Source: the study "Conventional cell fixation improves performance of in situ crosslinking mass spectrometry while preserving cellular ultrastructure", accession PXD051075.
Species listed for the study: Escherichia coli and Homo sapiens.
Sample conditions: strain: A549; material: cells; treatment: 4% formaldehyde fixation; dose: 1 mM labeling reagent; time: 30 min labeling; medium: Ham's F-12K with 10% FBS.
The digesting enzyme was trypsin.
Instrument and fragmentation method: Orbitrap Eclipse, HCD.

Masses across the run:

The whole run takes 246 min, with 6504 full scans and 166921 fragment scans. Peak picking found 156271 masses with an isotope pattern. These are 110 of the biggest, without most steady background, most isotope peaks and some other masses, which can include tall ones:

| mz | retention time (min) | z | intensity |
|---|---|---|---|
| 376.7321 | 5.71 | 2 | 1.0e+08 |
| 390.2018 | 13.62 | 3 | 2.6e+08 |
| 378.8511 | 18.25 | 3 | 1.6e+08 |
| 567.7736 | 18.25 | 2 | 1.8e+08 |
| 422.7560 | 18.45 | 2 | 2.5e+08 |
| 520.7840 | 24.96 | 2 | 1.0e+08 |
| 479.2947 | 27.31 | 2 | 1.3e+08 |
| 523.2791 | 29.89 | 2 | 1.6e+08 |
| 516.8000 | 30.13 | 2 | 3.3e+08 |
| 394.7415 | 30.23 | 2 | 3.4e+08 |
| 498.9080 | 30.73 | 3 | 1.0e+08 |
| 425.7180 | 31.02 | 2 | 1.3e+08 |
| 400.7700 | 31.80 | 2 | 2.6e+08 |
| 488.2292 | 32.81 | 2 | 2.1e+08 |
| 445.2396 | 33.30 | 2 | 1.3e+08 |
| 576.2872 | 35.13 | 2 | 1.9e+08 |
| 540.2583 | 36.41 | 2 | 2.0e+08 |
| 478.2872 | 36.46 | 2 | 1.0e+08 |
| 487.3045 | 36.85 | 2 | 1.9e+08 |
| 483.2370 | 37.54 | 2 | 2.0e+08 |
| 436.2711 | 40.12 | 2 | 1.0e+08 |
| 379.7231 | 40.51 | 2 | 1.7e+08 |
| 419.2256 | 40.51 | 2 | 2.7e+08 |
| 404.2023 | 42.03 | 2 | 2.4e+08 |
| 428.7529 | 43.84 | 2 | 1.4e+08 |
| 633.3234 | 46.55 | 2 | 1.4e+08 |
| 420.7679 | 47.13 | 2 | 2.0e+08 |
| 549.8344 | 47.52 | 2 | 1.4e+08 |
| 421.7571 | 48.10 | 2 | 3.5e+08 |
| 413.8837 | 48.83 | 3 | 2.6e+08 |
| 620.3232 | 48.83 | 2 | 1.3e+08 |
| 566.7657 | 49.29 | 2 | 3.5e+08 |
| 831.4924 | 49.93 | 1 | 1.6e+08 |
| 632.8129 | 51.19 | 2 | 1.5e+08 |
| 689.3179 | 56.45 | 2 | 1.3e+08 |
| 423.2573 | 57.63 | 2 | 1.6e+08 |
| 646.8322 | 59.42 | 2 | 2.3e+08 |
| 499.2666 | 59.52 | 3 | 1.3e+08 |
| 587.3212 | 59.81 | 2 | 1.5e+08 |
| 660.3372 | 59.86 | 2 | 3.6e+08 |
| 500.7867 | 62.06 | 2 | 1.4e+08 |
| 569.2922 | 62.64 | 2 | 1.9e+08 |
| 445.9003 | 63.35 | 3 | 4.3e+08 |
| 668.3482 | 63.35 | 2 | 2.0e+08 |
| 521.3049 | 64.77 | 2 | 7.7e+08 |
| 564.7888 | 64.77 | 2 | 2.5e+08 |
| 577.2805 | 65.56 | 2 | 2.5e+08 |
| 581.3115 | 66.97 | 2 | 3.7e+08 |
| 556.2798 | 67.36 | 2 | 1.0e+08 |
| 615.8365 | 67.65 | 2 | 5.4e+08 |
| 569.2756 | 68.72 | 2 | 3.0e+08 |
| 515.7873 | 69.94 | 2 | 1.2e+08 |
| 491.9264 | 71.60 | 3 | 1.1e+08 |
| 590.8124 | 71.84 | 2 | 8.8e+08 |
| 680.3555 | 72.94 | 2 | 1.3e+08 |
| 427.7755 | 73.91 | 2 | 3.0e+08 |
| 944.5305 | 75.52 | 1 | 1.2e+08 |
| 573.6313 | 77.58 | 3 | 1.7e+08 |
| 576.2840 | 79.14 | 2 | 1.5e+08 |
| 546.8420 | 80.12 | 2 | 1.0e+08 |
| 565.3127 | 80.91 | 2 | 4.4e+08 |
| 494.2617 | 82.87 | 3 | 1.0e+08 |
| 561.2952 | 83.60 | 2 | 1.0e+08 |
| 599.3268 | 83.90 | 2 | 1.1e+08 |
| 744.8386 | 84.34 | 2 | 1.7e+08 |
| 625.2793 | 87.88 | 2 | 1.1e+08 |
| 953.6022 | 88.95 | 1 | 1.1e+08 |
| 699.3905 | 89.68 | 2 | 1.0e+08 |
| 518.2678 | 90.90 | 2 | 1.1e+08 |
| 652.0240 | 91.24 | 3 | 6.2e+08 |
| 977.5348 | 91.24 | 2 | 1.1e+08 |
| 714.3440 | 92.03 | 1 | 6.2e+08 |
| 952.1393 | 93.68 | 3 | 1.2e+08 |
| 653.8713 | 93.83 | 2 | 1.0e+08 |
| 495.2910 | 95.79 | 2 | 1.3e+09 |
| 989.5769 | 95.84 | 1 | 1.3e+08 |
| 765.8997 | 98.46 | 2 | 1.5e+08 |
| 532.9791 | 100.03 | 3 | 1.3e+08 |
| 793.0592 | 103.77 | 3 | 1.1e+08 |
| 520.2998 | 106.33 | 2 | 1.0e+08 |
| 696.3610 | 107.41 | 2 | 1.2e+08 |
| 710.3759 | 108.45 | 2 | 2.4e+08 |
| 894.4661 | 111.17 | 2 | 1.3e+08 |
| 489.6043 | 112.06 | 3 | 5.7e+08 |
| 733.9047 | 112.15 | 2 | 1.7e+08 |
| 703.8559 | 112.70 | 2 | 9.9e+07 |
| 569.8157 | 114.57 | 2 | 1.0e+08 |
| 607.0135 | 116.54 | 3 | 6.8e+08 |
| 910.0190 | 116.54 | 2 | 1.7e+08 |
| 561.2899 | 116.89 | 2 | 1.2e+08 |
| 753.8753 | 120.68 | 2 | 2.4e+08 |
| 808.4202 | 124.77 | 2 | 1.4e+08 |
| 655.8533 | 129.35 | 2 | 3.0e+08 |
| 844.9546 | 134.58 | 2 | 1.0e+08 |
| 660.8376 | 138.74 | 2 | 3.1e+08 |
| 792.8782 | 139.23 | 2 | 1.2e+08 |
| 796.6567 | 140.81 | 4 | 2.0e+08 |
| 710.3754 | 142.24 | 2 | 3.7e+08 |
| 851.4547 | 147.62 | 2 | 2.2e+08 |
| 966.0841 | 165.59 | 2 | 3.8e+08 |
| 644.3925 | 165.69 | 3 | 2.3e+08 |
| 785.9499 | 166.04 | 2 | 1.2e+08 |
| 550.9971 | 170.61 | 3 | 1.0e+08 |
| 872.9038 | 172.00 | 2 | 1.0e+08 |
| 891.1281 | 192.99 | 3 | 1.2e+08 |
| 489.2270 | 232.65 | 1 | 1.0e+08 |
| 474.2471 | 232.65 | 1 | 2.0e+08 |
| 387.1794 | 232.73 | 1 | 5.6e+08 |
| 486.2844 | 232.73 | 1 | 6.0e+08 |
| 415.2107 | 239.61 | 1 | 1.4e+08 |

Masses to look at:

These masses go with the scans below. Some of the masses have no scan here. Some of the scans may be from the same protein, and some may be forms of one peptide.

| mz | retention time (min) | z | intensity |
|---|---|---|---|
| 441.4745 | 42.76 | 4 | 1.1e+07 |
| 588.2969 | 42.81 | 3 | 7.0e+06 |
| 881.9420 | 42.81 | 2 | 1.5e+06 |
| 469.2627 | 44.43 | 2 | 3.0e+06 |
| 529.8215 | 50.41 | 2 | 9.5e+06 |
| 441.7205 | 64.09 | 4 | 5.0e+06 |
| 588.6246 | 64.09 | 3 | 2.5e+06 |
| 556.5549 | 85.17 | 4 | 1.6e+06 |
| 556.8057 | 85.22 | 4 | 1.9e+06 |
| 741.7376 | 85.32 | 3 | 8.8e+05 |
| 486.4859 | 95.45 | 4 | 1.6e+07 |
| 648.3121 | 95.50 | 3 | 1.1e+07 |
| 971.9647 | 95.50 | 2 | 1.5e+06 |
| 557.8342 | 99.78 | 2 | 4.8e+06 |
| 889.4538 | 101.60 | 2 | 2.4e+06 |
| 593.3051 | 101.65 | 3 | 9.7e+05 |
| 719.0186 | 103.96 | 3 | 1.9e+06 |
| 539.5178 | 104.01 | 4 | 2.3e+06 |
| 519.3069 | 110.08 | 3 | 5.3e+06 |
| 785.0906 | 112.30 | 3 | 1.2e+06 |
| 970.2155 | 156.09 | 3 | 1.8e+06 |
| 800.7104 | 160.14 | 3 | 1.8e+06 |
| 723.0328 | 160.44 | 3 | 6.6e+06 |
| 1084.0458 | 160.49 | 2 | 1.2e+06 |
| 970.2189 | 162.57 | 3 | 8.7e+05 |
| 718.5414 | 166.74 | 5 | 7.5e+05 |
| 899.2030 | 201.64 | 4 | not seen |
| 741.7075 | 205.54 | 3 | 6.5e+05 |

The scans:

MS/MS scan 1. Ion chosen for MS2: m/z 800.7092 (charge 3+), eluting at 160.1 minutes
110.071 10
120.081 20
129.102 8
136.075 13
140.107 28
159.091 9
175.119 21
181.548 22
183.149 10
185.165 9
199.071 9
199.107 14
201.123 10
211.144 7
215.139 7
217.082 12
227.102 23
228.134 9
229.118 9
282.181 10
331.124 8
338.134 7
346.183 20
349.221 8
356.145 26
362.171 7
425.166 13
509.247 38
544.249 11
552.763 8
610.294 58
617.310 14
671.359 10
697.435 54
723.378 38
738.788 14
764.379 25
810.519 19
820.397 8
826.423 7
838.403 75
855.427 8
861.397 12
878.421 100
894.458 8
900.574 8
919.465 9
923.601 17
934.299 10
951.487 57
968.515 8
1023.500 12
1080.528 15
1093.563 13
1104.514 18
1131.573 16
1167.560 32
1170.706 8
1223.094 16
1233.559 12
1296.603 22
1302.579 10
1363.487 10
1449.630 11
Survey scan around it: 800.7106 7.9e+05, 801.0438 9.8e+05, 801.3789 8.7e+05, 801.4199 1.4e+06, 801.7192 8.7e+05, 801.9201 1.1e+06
Best candidate: [Propionyl]-KPGMFFNPEESELDLTYGNR (30%); K[Propionyl]PGMFFNPEESELDLTYGNR (5%)
Same sequence; the site is what is uncertain.
Peak identities for the leading candidate:
mz,ion
175.12,y1
346.18,y3
509.25,y4
610.29,y5
723.38,y6
838.40,y7
951.49,y8
1080.53,y9
1167.56,y10
1296.60,y11
282.18,b2
617.31,b5
764.38,b6
878.42,b7
1104.51,b9
552.76,b9²⁺
1233.56,b10
1449.63,b12
820.40,y7-H2O
861.40,b7-NH3
544.25,b9-NH3²⁺
1302.58,b11-H2O
199.07,internal ES-H2O
199.11,internal PE-CO
201.12,internal LD-CO
215.14,internal LT
217.08,internal ES
227.10,internal PE
229.12,internal LD
338.13,internal PEE-H2O
356.15,internal PEE
120.08,immonium F
136.08,immonium Y

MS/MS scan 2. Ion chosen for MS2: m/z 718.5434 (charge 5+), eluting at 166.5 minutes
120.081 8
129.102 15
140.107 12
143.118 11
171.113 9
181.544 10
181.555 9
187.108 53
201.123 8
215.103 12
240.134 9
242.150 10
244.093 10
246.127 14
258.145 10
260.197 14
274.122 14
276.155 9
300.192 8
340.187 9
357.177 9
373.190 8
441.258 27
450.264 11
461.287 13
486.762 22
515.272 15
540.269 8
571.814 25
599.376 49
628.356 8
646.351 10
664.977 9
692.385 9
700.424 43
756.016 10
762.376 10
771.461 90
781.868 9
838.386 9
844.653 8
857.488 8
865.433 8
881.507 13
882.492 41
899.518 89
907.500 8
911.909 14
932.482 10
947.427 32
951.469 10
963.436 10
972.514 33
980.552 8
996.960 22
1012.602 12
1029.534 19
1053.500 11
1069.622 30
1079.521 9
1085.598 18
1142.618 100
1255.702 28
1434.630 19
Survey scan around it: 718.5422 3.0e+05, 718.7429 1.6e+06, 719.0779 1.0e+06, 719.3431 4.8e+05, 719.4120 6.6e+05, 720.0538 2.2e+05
Best candidate: DVMQNHLLQMLC[Carbamidomethyl]LVAMEKPASTN[Deamidated]SDDVRDEK (80%)
Peak identities:
mz,ion
276.16,y2
646.35,y5
963.44,y8
1434.63,y13
781.87,y14²⁺
911.91,y16²⁺
947.43,y17²⁺
996.96,y18²⁺
664.98,y18³⁺
1053.50,y19²⁺
756.02,y20³⁺
215.10,b2
838.39,b7
951.47,b8
1079.52,b9
540.27,b9²⁺
129.10,y1-H2O
258.15,y2-H2O
187.11,a2
357.18,internal PAST
373.19,internal LQM

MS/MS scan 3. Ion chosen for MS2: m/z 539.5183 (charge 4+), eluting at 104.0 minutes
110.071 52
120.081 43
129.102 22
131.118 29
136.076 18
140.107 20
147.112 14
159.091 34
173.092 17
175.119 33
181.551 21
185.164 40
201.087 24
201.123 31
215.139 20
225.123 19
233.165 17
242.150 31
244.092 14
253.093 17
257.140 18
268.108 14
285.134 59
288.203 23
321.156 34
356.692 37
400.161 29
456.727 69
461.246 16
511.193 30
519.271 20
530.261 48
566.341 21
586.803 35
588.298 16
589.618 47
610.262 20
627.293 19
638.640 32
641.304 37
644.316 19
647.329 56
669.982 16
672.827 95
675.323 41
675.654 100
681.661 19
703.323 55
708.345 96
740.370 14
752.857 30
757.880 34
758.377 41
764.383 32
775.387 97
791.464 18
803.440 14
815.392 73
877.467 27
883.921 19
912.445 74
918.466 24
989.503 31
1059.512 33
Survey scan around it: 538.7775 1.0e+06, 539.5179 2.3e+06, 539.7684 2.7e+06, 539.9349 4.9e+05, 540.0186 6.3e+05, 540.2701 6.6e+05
Best candidate: LQFHDVAGDIFHQQC[Carbamidomethyl]K[Propionyl]R (90%)
Peak identities:
mz,ion
175.12,y1
519.27,y3
647.33,y4
775.39,y5
912.45,y6
456.73,y6²⁺
1059.51,y7
530.26,y7²⁺
586.80,y8²⁺
644.32,y9²⁺
672.83,y10²⁺
708.35,y11²⁺
757.88,y12²⁺
815.39,y13²⁺
883.92,y14²⁺
589.62,y14³⁺
638.64,y15³⁺
242.15,b2
641.30,b5
321.16,b5²⁺
740.37,b6
225.12,b2-NH3
244.09,internal AGD
253.09,internal HD
257.14,internal FH-CO
285.13,internal FH
400.16,internal FHD
110.07,immonium H
120.08,immonium F
758.38,y12²⁺ M+1

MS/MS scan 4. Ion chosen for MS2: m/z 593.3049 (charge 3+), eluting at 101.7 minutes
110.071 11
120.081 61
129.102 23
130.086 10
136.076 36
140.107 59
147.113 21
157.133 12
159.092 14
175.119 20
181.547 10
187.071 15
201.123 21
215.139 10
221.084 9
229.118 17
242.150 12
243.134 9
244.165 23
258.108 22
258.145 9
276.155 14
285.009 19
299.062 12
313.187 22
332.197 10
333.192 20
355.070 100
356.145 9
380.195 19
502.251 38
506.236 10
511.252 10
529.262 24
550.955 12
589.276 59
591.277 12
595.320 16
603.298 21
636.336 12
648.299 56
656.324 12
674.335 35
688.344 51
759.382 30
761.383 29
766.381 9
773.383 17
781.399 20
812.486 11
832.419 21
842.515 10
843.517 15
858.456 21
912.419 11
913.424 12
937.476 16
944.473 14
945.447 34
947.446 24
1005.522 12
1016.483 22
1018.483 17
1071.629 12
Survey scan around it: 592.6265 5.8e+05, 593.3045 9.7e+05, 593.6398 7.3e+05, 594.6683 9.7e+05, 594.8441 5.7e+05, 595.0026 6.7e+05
Best candidate: K[Propionyl]QSEPFFK[Propionyl]ATPEEK (85%)
Peak identities:
mz,ion
147.11,y1
276.16,y2
502.25,y4
603.30,y5
674.34,y6
858.46,y7
1005.52,y8
313.19,b2
529.26,b4
773.38,b6
129.10,y1-H2O
130.09,y1-NH3
258.15,y2-H2O
656.32,y6-H2O
511.25,b4-H2O
157.13,a1
356.15,internal PEE
120.08,immonium F

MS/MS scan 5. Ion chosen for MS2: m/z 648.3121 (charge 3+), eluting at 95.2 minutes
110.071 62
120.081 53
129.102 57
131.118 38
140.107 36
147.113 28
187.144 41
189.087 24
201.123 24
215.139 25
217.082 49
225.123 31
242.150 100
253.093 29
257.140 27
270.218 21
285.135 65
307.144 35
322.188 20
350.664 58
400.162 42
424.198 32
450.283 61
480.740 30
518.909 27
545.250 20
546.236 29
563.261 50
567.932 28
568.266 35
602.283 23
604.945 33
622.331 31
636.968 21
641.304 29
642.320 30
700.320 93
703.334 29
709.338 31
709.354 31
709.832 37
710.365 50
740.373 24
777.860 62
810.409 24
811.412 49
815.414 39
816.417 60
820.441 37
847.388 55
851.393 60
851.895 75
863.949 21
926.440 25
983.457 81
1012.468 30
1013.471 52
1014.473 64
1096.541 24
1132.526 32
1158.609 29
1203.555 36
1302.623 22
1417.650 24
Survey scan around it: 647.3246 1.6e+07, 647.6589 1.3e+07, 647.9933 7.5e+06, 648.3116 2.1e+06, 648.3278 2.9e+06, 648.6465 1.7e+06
Compared with scan 3, this peptide measures about 212.13 Da lighter. The peaks in common include that scan's b2, b5 and b6. Moved by the same mass, divided by the ion's charge: that scan's y3 to 307.14 (y2 here), y5 to 563.26 (y4 here), y6 to 700.32 (y5 here), y6²⁺ to 350.66 (y5²⁺ here), y7 to 847.39 (y6 here).
Best candidate: LQFHDVAGDIFHQQC[Carbamidomethyl]K (99%)
Peak identities:
mz,ion
147.11,y1
307.14,y2
563.26,y4
700.32,y5
350.66,y5²⁺
847.39,y6
424.20,y6²⁺
480.74,y7²⁺
1132.53,y9
1203.56,y10
602.28,y10²⁺
1302.62,y11
1417.65,y12
777.86,y13²⁺
518.91,y13³⁺
851.39,y14²⁺
567.93,y14³⁺
242.15,b2
641.30,b5
740.37,b6
811.41,b7
983.46,b9
1096.54,b10
129.10,y1-H2O
545.25,y4-H2O
546.24,y4-NH3
225.12,b2-NH3
253.09,internal HD
257.14,internal FH-CO
285.14,internal FH
400.16,internal FHD
110.07,immonium H
120.08,immonium F
568.27,y14³⁺ M+1
851.90,y14²⁺ M+1
Likely also present: TDLEKDIISDTSGDFRK [z=3] - b2 217.08, y3 450.28, y5 622.33, y7 810.41, b7 815.41, y9 1012.47

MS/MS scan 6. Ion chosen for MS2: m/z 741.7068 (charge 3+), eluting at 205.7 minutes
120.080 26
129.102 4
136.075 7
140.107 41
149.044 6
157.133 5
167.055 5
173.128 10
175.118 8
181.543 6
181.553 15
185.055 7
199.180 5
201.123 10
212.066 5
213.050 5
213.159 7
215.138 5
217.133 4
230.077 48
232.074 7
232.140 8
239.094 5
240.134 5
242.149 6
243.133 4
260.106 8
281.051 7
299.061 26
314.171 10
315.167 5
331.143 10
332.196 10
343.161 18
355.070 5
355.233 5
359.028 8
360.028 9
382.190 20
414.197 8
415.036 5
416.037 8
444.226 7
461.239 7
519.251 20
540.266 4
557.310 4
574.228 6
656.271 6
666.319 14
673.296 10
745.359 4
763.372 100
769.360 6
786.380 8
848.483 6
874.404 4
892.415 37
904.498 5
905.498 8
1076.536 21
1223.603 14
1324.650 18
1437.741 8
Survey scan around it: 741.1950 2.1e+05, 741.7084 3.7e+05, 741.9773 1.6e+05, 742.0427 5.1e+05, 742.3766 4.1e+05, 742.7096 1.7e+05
Best candidate: DNIAC[Carbamidomethyl]VILTFK[Propionyl]EPFGTEGR (90%)
Peak identities:
mz,ion
175.12,y1
232.14,y2
519.25,y5
666.32,y6
763.37,y7
382.19,y7²⁺
892.42,y8
1076.54,y9
1223.60,y10
1324.65,y11
1437.74,y12
230.08,b2
343.16,b3
414.20,b4
574.23,b5
673.30,b6
786.38,b7
745.36,y7-H2O
874.40,y8-H2O
212.07,b2-H2O
213.05,b2-NH3
656.27,b6-NH3
769.36,b7-NH3
315.17,a3
213.16,internal VI
215.14,internal LT
232.07,internal AC[Carbamidomethyl]
260.11,internal C[Carbamidomethyl]V
314.17,internal K[Propionyl]E
331.14,internal AC[Carbamidomethyl]V
332.20,internal FK[Propionyl]
444.23,internal IAC[Carbamidomethyl]V
461.24,internal FK[Propionyl]E
120.08,immonium F

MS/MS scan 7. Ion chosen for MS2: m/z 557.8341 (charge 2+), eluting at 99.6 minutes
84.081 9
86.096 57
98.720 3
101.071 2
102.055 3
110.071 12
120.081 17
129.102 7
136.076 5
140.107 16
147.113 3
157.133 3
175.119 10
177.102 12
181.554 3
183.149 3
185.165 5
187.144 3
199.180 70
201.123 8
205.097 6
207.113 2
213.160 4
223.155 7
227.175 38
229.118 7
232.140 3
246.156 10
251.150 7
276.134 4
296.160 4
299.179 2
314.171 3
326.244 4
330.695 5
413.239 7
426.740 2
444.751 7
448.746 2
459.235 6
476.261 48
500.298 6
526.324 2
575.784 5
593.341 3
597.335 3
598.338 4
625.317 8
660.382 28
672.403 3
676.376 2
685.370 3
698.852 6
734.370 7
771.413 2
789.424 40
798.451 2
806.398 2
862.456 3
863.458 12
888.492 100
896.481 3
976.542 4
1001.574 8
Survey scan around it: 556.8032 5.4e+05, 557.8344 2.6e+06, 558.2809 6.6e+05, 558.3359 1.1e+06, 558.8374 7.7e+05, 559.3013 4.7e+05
Best candidate: IIVEK[Propionyl]PFGR (90%)
Peak identities:
mz,ion
175.12,y1
232.14,y2
476.26,y4
660.38,y5
330.70,y5²⁺
789.42,y6
888.49,y7
444.75,y7²⁺
1001.57,y8
227.18,b2
326.24,b3
459.24,y4-NH3
771.41,y6-H2O
199.18,a2
177.10,internal FG-CO
185.17,internal IV-CO
201.12,internal VE-CO
205.10,internal FG
213.16,internal IV
229.12,internal VE
296.16,internal EK[Propionyl]-H2O
314.17,internal EK[Propionyl]
413.24,internal VEK[Propionyl]
526.32,internal IVEK[Propionyl]
86.10,immonium L/I
102.06,immonium E
120.08,immonium F

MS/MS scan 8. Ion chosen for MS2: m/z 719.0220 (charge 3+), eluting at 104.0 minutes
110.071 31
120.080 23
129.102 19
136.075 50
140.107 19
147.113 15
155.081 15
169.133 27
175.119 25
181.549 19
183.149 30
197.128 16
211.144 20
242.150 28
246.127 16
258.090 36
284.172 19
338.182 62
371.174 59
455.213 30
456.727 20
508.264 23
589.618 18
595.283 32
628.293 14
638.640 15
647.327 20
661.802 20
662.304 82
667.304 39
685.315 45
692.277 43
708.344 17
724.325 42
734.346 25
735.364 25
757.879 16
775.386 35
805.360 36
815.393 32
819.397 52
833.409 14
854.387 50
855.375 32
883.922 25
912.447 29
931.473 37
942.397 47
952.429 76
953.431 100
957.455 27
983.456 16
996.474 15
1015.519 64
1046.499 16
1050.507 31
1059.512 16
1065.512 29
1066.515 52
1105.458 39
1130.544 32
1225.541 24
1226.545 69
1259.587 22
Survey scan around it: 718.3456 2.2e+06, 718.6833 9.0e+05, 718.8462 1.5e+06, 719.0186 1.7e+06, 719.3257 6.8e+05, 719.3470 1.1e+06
Same neutral mass as scan 3, in a different charge state and at about the same time. Shared peaks include that scan's y6²⁺, y7, y11²⁺, y12²⁺, y13²⁺, y14²⁺, y14³⁺ and y15³⁺.
Best candidate: LQFHDVAGDIFHQQC[Carbamidomethyl]K[Propionyl]R (85%)
Peak identities:
mz,ion
175.12,y1
647.33,y4
775.39,y5
912.45,y6
456.73,y6²⁺
1059.51,y7
708.34,y11²⁺
757.88,y12²⁺
815.39,y13²⁺
883.92,y14²⁺
589.62,y14³⁺
957.46,y15²⁺
638.64,y15³⁺
242.15,b2
983.46,b9
508.26,b4-H2O
110.07,immonium H
120.08,immonium F

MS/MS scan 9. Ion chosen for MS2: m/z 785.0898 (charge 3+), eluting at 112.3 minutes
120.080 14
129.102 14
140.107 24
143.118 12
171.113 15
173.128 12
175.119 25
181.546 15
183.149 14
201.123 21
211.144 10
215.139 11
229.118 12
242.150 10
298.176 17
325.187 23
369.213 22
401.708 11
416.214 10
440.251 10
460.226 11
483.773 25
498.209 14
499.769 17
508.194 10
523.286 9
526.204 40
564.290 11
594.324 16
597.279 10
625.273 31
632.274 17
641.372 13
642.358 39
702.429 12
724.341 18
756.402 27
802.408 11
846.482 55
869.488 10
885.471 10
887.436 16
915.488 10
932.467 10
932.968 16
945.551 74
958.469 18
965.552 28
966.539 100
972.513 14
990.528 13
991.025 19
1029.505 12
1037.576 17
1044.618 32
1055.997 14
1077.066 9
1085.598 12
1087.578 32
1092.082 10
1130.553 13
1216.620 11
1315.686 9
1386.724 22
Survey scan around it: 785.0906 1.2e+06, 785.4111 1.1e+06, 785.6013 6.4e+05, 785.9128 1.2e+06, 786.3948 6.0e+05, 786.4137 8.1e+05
Best candidate: VAPEEHPTLLTEAPLNPK[Propionyl]ANR (35%)
Peak identities:
mz,ion
175.12,y1
641.37,y5
965.55,y8
1092.08,y19²⁺
171.11,b2
1087.58,b10
143.12,a2

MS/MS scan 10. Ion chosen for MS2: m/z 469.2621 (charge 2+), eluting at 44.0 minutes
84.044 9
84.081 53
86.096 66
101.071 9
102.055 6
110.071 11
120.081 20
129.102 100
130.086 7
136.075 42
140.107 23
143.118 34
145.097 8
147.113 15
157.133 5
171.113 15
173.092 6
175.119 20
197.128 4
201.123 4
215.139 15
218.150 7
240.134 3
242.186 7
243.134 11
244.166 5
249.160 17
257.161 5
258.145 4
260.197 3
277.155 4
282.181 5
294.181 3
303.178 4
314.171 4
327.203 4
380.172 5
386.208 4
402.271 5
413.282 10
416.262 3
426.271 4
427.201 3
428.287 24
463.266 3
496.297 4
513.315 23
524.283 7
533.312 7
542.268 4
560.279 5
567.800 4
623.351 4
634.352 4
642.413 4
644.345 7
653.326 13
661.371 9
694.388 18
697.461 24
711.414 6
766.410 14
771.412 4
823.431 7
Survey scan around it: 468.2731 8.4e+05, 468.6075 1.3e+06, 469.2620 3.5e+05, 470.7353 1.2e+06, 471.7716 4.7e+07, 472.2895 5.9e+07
Best candidate: YLQMK[Propionyl]AK (75%)
Peak identities:
mz,ion
147.11,y1
218.15,y2
402.27,y3
533.31,y4
661.37,y5
277.16,b2
129.10,y1-H2O
130.09,y1-NH3
201.12,y2-NH3
644.35,y5-NH3
249.16,a2
84.04,immonium Q-NH3
84.08,immonium K-NH3
86.10,immonium L/I
101.07,immonium Q
136.08,immonium Y

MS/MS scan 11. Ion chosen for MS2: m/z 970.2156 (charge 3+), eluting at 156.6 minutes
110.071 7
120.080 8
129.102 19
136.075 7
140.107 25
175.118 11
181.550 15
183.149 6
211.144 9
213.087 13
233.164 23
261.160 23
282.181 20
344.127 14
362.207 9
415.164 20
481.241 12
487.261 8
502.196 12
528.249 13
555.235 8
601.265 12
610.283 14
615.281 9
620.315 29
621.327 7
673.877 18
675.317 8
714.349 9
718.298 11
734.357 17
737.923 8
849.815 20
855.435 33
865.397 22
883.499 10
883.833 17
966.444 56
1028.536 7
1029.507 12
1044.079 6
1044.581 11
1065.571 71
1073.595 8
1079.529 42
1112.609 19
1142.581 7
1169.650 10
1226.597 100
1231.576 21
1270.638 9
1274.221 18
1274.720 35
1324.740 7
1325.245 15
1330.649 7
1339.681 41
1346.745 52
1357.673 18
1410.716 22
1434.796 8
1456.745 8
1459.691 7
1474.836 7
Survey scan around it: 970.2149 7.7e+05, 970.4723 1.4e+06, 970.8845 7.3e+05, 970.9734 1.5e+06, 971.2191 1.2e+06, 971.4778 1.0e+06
Best candidate: IFTPLLHQIELEKPK[Propionyl]PIPYIYGSR (40%)
Peak identities:
mz,ion
175.12,y1
855.44,y7
1065.57,y9
1346.75,y11
673.88,y11²⁺
1474.84,y12
737.92,y12²⁺
1044.08,y17²⁺
1112.61,y18²⁺
1274.22,y21²⁺
849.82,y21³⁺
1324.74,y22²⁺
883.50,y22³⁺
261.16,b2
362.21,b3
1434.80,b12
233.16,a2
110.07,immonium H
120.08,immonium F
136.08,immonium Y
883.83,y22³⁺ M+1
1044.58,y17²⁺ M+1
1274.72,y21²⁺ M+1
1325.25,y22²⁺ M+1

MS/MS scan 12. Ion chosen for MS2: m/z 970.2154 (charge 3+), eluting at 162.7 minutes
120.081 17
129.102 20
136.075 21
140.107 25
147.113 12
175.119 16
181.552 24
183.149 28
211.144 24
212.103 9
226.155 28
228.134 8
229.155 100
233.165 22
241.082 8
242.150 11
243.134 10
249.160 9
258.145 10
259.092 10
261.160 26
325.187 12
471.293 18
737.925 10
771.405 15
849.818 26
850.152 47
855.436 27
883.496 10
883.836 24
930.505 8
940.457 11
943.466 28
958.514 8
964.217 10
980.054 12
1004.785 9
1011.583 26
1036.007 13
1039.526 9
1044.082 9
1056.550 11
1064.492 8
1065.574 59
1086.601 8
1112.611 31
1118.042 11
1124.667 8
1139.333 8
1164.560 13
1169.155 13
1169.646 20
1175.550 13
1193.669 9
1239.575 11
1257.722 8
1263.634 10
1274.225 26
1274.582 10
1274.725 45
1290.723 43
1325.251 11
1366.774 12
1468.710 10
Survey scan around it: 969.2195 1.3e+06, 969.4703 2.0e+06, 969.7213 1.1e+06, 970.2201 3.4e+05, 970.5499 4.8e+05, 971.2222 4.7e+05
Best candidate: IFTPLLHQIELEK[Propionyl]PKPIPYIYGSR (90%)
Peak identities:
mz,ion
175.12,y1
855.44,y7
1065.57,y9
1193.67,y10
1290.72,y11
737.93,y12²⁺
980.05,y16²⁺
1044.08,y17²⁺
1112.61,y18²⁺
1169.16,y19²⁺
1274.23,y21²⁺
849.82,y21³⁺
883.50,y22³⁺
261.16,b2
233.17,a2
964.22,p-H2O³⁺
120.08,immonium F
136.08,immonium Y
850.15,y21³⁺ M+1
883.84,y22³⁺ M+1
1274.73,y21²⁺ M+1

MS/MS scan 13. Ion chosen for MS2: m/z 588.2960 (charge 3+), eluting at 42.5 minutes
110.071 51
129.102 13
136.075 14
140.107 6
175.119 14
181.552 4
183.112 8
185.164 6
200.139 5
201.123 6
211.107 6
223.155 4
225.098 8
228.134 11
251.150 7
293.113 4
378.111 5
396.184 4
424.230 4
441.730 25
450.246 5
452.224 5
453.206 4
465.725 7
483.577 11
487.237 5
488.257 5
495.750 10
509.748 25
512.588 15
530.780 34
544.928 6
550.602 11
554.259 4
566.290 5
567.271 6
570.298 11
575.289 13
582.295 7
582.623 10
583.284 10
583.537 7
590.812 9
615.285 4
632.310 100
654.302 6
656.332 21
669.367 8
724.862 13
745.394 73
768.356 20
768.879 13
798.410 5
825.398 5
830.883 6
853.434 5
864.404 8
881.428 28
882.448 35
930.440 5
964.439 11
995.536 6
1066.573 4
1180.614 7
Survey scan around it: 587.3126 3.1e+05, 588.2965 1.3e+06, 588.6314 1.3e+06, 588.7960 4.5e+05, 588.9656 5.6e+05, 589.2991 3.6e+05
Best candidate: LNSHMNALHLGSQANR (99%)
Peak identities:
mz,ion
175.12,y1
488.26,y4
575.29,y5
632.31,y6
745.39,y7
882.45,y8
441.73,y8²⁺
995.54,y9
1066.57,y10
1180.61,y11
590.81,y11²⁺
656.33,y12²⁺
724.86,y13²⁺
483.58,y13³⁺
512.59,y14³⁺
825.40,y15²⁺
550.60,y15³⁺
228.13,b2
452.22,b4
881.43,b8
509.75,b9²⁺
566.29,b10²⁺
615.29,y6-NH3
211.11,b2-NH3
864.40,b8-NH3
200.14,a2
424.23,a4
853.43,a8
582.30,p-H2O³⁺
582.62,p-NH3³⁺
223.16,internal LH-CO
225.10,internal SH
251.15,internal LH
110.07,immonium H

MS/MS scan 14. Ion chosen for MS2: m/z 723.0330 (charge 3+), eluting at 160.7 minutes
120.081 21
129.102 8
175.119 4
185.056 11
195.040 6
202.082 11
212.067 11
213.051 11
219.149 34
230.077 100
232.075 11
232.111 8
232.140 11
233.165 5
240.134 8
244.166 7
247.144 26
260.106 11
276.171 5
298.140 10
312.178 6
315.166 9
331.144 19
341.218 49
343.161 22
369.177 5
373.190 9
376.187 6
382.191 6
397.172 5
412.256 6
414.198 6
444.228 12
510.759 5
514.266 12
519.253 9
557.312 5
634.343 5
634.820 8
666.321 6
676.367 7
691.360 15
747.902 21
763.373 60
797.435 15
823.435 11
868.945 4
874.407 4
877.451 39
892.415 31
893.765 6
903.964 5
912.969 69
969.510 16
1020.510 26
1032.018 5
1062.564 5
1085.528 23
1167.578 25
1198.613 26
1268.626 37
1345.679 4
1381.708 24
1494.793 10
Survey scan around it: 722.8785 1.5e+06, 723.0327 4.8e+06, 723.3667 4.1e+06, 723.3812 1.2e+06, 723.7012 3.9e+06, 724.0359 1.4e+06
Relative to scan 6, this peptide measures about 56.02 Da lighter. The peaks in common include scan 6's b4, y1, y2, y5, y6, y7, y7²⁺ and y8. Moved by the same mass: that scan's y9 to 1020.51, y10 to 1167.58, y11 to 1268.63, y12 to 1381.71.
Best candidate: DNIAC[Carbamidomethyl]VILTFKEPFGTEGR (99%)
Peak identities:
mz,ion
175.12,y1
232.14,y2
519.25,y5
666.32,y6
763.37,y7
382.19,y7²⁺
892.42,y8
1020.51,y9
510.76,y9²⁺
1167.58,y10
1268.63,y11
634.82,y11²⁺
1381.71,y12
691.36,y12²⁺
1494.79,y13
747.90,y13²⁺
797.44,y14²⁺
877.45,y15²⁺
912.97,y16²⁺
969.51,y17²⁺
230.08,b2
343.16,b3
414.20,b4
903.96,b16²⁺
874.41,y8-H2O
868.95,y15-NH3²⁺
212.07,b2-H2O
213.05,b2-NH3
397.17,b4-NH3
202.08,a2
315.17,a3
232.08,internal AC[Carbamidomethyl]
232.11,internal C[Carbamidomethyl]V-CO
260.11,internal C[Carbamidomethyl]V
276.17,internal FK
331.14,internal AC[Carbamidomethyl]V
373.19,internal C[Carbamidomethyl]VI
444.23,internal IAC[Carbamidomethyl]V
120.08,immonium F
Likely also present: VFLDFFTYAPPK [z=2] - y2 244.17, b2 247.14, y3 341.22, y4 412.26, y6 676.37, y7 823.44, y9 1085.53, y10 1198.61, y11 1345.68

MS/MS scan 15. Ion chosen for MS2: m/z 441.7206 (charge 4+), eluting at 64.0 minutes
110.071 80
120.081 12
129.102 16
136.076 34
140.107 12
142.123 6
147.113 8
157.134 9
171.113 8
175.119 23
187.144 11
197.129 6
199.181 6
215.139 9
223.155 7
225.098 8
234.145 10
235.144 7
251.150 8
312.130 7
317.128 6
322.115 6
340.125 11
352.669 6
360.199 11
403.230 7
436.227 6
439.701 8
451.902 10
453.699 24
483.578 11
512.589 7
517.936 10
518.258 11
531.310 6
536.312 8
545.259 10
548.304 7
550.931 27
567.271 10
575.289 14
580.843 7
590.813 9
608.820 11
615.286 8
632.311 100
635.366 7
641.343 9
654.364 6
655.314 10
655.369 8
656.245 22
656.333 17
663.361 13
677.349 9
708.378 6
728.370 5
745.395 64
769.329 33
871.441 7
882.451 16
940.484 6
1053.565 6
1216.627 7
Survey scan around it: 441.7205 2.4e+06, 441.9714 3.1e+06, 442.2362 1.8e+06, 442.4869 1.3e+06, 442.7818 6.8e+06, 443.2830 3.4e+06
Compared with scan 13, the neutral mass is about 0.99 Da heavier. Recurring here: scan 13's y5, y6, y7, y8, y11²⁺, y12²⁺, y13³⁺ and y14³⁺. Shifted by that mass, divided by the ion's charge: that scan's y15³⁺ to 550.93.
Best candidate: LN[Deamidated]SHMNALHLGSQANR (95%)
Peak identities:
mz,ion
175.12,y1
360.20,y3
575.29,y5
632.31,y6
745.40,y7
882.45,y8
590.81,y11²⁺
656.33,y12²⁺
483.58,y13³⁺
512.59,y14³⁺
550.93,y15³⁺
769.33,b7
615.29,y6-NH3
728.37,y7-NH3
171.11,internal LG
223.16,internal LH-CO
225.10,internal SH
251.15,internal LH
317.13,internal MNA
322.12,internal N[Deamidated]SH-H2O
340.13,internal N[Deamidated]SH
436.23,internal NALH
110.07,immonium H

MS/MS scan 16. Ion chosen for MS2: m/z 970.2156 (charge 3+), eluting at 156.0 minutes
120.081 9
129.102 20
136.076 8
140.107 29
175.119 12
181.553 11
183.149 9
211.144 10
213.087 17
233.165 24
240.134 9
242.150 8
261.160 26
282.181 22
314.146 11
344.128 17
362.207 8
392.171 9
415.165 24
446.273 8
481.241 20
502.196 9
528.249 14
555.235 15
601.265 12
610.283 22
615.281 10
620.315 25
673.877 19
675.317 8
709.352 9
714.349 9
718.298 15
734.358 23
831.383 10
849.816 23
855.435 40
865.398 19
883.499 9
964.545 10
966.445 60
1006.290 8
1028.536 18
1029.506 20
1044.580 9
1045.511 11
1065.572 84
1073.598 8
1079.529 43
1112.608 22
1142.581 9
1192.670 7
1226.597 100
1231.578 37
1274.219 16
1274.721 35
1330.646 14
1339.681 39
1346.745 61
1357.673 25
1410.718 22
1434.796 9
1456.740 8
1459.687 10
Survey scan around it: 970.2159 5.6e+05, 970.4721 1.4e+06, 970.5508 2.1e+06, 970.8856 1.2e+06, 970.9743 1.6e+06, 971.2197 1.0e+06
Best candidate: IFTPLLHQIELEKPK[Propionyl]PIPYIYGSR (40%)
Peak identities:
mz,ion
175.12,y1
855.44,y7
1065.57,y9
1346.75,y11
673.88,y11²⁺
1112.61,y18²⁺
1274.22,y21²⁺
849.82,y21³⁺
883.50,y22³⁺
261.16,b2
362.21,b3
1192.67,b10
1434.80,b12
233.17,a2
964.55,p-NH3³⁺
120.08,immonium F
136.08,immonium Y
1274.72,y21²⁺ M+1

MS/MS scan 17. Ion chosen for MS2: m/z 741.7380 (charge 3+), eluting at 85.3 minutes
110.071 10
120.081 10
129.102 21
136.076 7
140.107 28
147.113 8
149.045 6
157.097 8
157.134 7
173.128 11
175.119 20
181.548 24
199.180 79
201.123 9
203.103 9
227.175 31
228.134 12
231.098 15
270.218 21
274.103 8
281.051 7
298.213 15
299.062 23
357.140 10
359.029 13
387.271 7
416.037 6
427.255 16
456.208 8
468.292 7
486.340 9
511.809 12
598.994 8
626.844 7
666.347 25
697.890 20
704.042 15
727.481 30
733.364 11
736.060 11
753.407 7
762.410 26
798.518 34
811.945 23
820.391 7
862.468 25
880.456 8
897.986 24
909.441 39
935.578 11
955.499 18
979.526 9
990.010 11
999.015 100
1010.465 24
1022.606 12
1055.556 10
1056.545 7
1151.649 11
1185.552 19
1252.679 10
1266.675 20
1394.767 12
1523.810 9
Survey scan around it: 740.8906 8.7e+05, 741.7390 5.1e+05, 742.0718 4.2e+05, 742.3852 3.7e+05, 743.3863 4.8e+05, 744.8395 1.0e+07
Best candidate: LLSDATVEKDESHAGK[Propionyl]VVLR (85%)
Peak identities:
mz,ion
175.12,y1
387.27,y3
486.34,y4
727.48,y6
798.52,y7
935.58,y8
468.29,y8²⁺
1022.61,y9
511.81,y9²⁺
1151.65,y10
1266.68,y11
1394.77,y12
697.89,y12²⁺
1523.81,y13
762.41,y13²⁺
811.95,y14²⁺
862.47,y15²⁺
897.99,y16²⁺
955.50,y17²⁺
999.02,y18²⁺
666.35,y18³⁺
1055.56,y19²⁺
704.04,y19³⁺
227.18,b2
753.41,y13-H2O²⁺
990.01,y18-H2O²⁺
199.18,a2
736.06,p-NH3³⁺
173.13,internal LS-CO
201.12,internal LS
274.10,internal SDA
110.07,immonium H

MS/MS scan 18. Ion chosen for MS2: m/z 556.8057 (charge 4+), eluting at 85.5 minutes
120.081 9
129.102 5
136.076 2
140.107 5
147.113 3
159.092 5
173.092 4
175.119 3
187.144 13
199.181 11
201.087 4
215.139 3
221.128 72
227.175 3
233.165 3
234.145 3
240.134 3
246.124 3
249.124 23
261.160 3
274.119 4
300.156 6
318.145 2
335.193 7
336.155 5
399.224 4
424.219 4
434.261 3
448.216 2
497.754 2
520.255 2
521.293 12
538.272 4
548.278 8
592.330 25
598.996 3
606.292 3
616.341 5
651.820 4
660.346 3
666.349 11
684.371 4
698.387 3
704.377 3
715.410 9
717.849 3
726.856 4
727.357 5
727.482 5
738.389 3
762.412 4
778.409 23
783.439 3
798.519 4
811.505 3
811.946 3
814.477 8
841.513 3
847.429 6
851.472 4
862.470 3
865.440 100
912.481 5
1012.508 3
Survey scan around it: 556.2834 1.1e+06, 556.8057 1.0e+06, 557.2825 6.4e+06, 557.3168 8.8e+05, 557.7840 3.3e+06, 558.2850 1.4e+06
Best candidate: LLSDATVEKDESHAGK[Propionyl]VVLR at M+1 (40%)
Peak identities:
mz,ion
175.12,y1
727.48,y6
798.52,y7
762.41,y13²⁺
811.95,y14²⁺
862.47,y15²⁺
599.00,y16³⁺
666.35,y18³⁺
227.18,b2
199.18,a2

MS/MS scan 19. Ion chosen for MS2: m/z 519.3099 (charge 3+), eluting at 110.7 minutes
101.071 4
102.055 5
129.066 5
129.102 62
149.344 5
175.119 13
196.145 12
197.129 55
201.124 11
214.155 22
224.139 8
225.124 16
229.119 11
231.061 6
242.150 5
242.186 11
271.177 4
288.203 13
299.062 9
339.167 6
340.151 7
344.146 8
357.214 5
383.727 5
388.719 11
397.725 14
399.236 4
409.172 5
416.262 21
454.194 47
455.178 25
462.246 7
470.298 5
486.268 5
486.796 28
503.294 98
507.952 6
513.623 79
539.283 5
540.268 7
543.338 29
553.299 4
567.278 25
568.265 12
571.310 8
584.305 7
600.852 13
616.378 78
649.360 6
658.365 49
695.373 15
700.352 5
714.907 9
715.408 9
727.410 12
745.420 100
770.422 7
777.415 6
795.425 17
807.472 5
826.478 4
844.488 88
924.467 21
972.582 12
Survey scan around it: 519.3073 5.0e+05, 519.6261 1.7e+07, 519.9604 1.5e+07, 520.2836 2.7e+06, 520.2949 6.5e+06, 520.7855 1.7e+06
Best candidate: no peptide assigned
Several fragments fit a peptide of similar m/z: QLDDLKVELSQLR [z=3] - y1 175.12, b2 242.15, y2 288.20, y3 416.26, y4 503.29, y5 616.38, y6 745.42, y7 844.49, y8 972.58

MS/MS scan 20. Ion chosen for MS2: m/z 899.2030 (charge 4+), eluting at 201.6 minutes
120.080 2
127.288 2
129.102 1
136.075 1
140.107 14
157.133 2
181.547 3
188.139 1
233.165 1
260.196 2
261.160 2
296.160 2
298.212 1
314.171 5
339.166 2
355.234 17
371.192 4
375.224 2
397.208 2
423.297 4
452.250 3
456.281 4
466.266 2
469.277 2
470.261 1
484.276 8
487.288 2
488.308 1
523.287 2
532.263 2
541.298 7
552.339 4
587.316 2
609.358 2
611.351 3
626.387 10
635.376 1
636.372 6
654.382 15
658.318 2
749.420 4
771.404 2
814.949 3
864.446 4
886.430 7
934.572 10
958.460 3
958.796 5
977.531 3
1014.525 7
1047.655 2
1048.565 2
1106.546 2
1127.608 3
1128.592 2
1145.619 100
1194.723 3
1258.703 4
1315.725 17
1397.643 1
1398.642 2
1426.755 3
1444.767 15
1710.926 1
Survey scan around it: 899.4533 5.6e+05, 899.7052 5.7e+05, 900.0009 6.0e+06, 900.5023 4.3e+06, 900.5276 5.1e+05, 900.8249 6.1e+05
Best candidate: no confident match

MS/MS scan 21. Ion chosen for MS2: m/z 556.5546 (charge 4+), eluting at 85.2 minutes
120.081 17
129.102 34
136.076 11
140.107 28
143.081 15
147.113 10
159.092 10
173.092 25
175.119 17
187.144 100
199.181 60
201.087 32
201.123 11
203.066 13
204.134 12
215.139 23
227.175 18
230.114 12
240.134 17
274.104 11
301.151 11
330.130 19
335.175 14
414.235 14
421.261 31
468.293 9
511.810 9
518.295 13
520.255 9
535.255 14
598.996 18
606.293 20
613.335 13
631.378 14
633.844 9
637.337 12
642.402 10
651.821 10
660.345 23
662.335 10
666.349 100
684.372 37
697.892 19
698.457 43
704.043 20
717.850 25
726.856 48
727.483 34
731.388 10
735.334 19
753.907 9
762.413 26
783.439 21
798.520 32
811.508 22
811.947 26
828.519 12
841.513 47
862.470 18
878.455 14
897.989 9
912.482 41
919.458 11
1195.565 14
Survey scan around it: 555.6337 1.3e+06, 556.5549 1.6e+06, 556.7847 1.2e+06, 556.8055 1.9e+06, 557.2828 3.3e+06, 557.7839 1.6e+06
Same neutral mass as scan 17, in a different charge state and at about the same time. The peaks in common include scan 17's y9²⁺, y12²⁺, y13²⁺, y14²⁺, y15²⁺, y16²⁺, y18³⁺ and y19³⁺.
Best candidate: LLSDATVEKDESHAGK[Propionyl]VVLR (75%)
Peak identities:
mz,ion
175.12,y1
727.48,y6
798.52,y7
468.29,y8²⁺
511.81,y9²⁺
633.84,y11²⁺
697.89,y12²⁺
762.41,y13²⁺
811.95,y14²⁺
862.47,y15²⁺
897.99,y16²⁺
599.00,y16³⁺
637.34,y17³⁺
666.35,y18³⁺
704.04,y19³⁺
227.18,b2
199.18,a2
274.10,internal SDA

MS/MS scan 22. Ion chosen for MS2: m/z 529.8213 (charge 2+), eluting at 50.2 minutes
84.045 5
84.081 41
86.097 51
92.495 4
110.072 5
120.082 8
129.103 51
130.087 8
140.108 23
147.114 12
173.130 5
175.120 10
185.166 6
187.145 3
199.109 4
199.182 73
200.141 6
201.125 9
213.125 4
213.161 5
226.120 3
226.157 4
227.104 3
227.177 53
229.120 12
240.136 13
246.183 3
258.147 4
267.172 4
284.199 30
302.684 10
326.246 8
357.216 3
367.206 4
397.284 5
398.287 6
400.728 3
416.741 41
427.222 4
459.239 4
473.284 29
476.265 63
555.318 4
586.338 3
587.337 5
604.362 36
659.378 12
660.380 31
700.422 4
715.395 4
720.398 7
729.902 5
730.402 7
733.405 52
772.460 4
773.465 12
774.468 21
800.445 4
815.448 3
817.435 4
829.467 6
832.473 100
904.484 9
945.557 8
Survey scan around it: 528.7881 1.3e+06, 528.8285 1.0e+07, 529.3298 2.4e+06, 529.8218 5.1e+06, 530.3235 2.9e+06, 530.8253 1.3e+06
Relative to scan 7, this peptide measures about 56.03 Da lighter. Recurring here: scan 7's b2, b3, y1 and y4. Moved by the same mass, divided by the ion's charge: that scan's y5 to 604.36, y5²⁺ to 302.68, y6 to 733.41, y7 to 832.47, y7²⁺ to 416.74.
Best candidate: IIVEKPFGR (99%)
Peak identities:
mz,ion
175.12,y1
476.27,y4
604.36,y5
302.68,y5²⁺
733.41,y6
367.21,y6²⁺
832.47,y7
416.74,y7²⁺
945.56,y8
473.28,y8²⁺
227.18,b2
326.25,b3
459.24,y4-NH3
587.34,y5-NH3
715.40,y6-H2O
815.45,y7-NH3
199.18,a2
185.17,internal IV-CO
201.13,internal VE-CO
213.16,internal IV
226.16,internal KP
229.12,internal VE
240.14,internal EK-H2O
258.15,internal EK
357.22,internal VEK
84.05,immonium E-H2O
84.08,immonium K-NH3
86.10,immonium L/I
120.08,immonium F

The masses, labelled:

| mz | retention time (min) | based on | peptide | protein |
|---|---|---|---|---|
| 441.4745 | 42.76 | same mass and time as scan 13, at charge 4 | LNSHMNALHLGSQANR | G6PD |
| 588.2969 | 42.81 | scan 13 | LNSHMNALHLGSQANR | G6PD |
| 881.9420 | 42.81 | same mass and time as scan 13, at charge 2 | LNSHMNALHLGSQANR | G6PD |
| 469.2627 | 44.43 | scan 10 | YLQMK[Propionyl]AK (uncertain) | ACOT7, if the peptide is right |
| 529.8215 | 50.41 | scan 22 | IIVEKPFGR | G6PD |
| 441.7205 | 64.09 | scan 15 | LN[Deamidated]SHMNALHLGSQANR | G6PD |
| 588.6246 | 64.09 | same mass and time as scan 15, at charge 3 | LN[Deamidated]SHMNALHLGSQANR | G6PD |
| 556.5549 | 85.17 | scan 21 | LLSDATVEKDESHAGK[Propionyl]VVLR (uncertain) | FAM50A, if the peptide is right |
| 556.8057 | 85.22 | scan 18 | LLSDATVEKDESHAGK[Propionyl]VVLR at M+1 (only a guess) | FAM50A, if the peptide is right |
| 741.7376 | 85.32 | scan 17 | LLSDATVEKDESHAGK[Propionyl]VVLR | FAM50A |
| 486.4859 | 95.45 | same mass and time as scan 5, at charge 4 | LQFHDVAGDIFHQQC[Carbamidomethyl]K | G6PD |
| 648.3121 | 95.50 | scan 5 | LQFHDVAGDIFHQQC[Carbamidomethyl]K | G6PD |
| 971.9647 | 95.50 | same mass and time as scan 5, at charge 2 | LQFHDVAGDIFHQQC[Carbamidomethyl]K | G6PD |
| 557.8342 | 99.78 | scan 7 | IIVEK[Propionyl]PFGR | G6PD |
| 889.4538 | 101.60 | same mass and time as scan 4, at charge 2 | K[Propionyl]QSEPFFK[Propionyl]ATPEEK | G6PD |
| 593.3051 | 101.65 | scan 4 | K[Propionyl]QSEPFFK[Propionyl]ATPEEK | G6PD |
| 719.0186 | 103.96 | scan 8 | LQFHDVAGDIFHQQC[Carbamidomethyl]K[Propionyl]R | G6PD |
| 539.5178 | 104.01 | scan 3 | LQFHDVAGDIFHQQC[Carbamidomethyl]K[Propionyl]R | G6PD |
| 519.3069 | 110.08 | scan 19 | unassigned | - |
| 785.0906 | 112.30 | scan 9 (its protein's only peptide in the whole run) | VAPEEHPTLLTEAPLNPK[Propionyl]ANR (only a guess) | ACTA1 (or a close relative), if the peptide is right (rests on one peptide) |
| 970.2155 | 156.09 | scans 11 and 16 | IFTPLLHQIELEKPK[Propionyl]PIPYIYGSR (only a guess) | G6PD, if the peptide is right |
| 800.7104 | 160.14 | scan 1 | [Propionyl]-KPGMFFNPEESELDLTYGNR (only a guess) | G6PD, if the peptide is right |
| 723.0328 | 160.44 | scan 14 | DNIAC[Carbamidomethyl]VILTFKEPFGTEGR | G6PD |
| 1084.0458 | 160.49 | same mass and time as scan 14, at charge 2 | DNIAC[Carbamidomethyl]VILTFKEPFGTEGR | G6PD |
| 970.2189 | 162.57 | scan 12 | IFTPLLHQIELEK[Propionyl]PKPIPYIYGSR | G6PD |
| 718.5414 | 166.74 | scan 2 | DVMQNHLLQMLC[Carbamidomethyl]LVAMEKPASTN[Deamidated]SDDVRDEK (uncertain) | G6PD, if the peptide is right |
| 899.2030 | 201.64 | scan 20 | unassigned | - |
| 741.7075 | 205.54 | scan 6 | DNIAC[Carbamidomethyl]VILTFK[Propionyl]EPFGTEGR | G6PD |

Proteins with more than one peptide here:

- Scans 3, 4, 5, 6, 7, 8, 12, 13, 14, 15 and 22: 7 peptides of Glucose-6-phosphate 1-dehydrogenase (G6PD, P11413). These scans cover residues 82-95, 121-136, 167-175, 228-246, 371-387 and 464-487 of its 515 residues. Scans 1, 2, 11 and 16 may belong here too.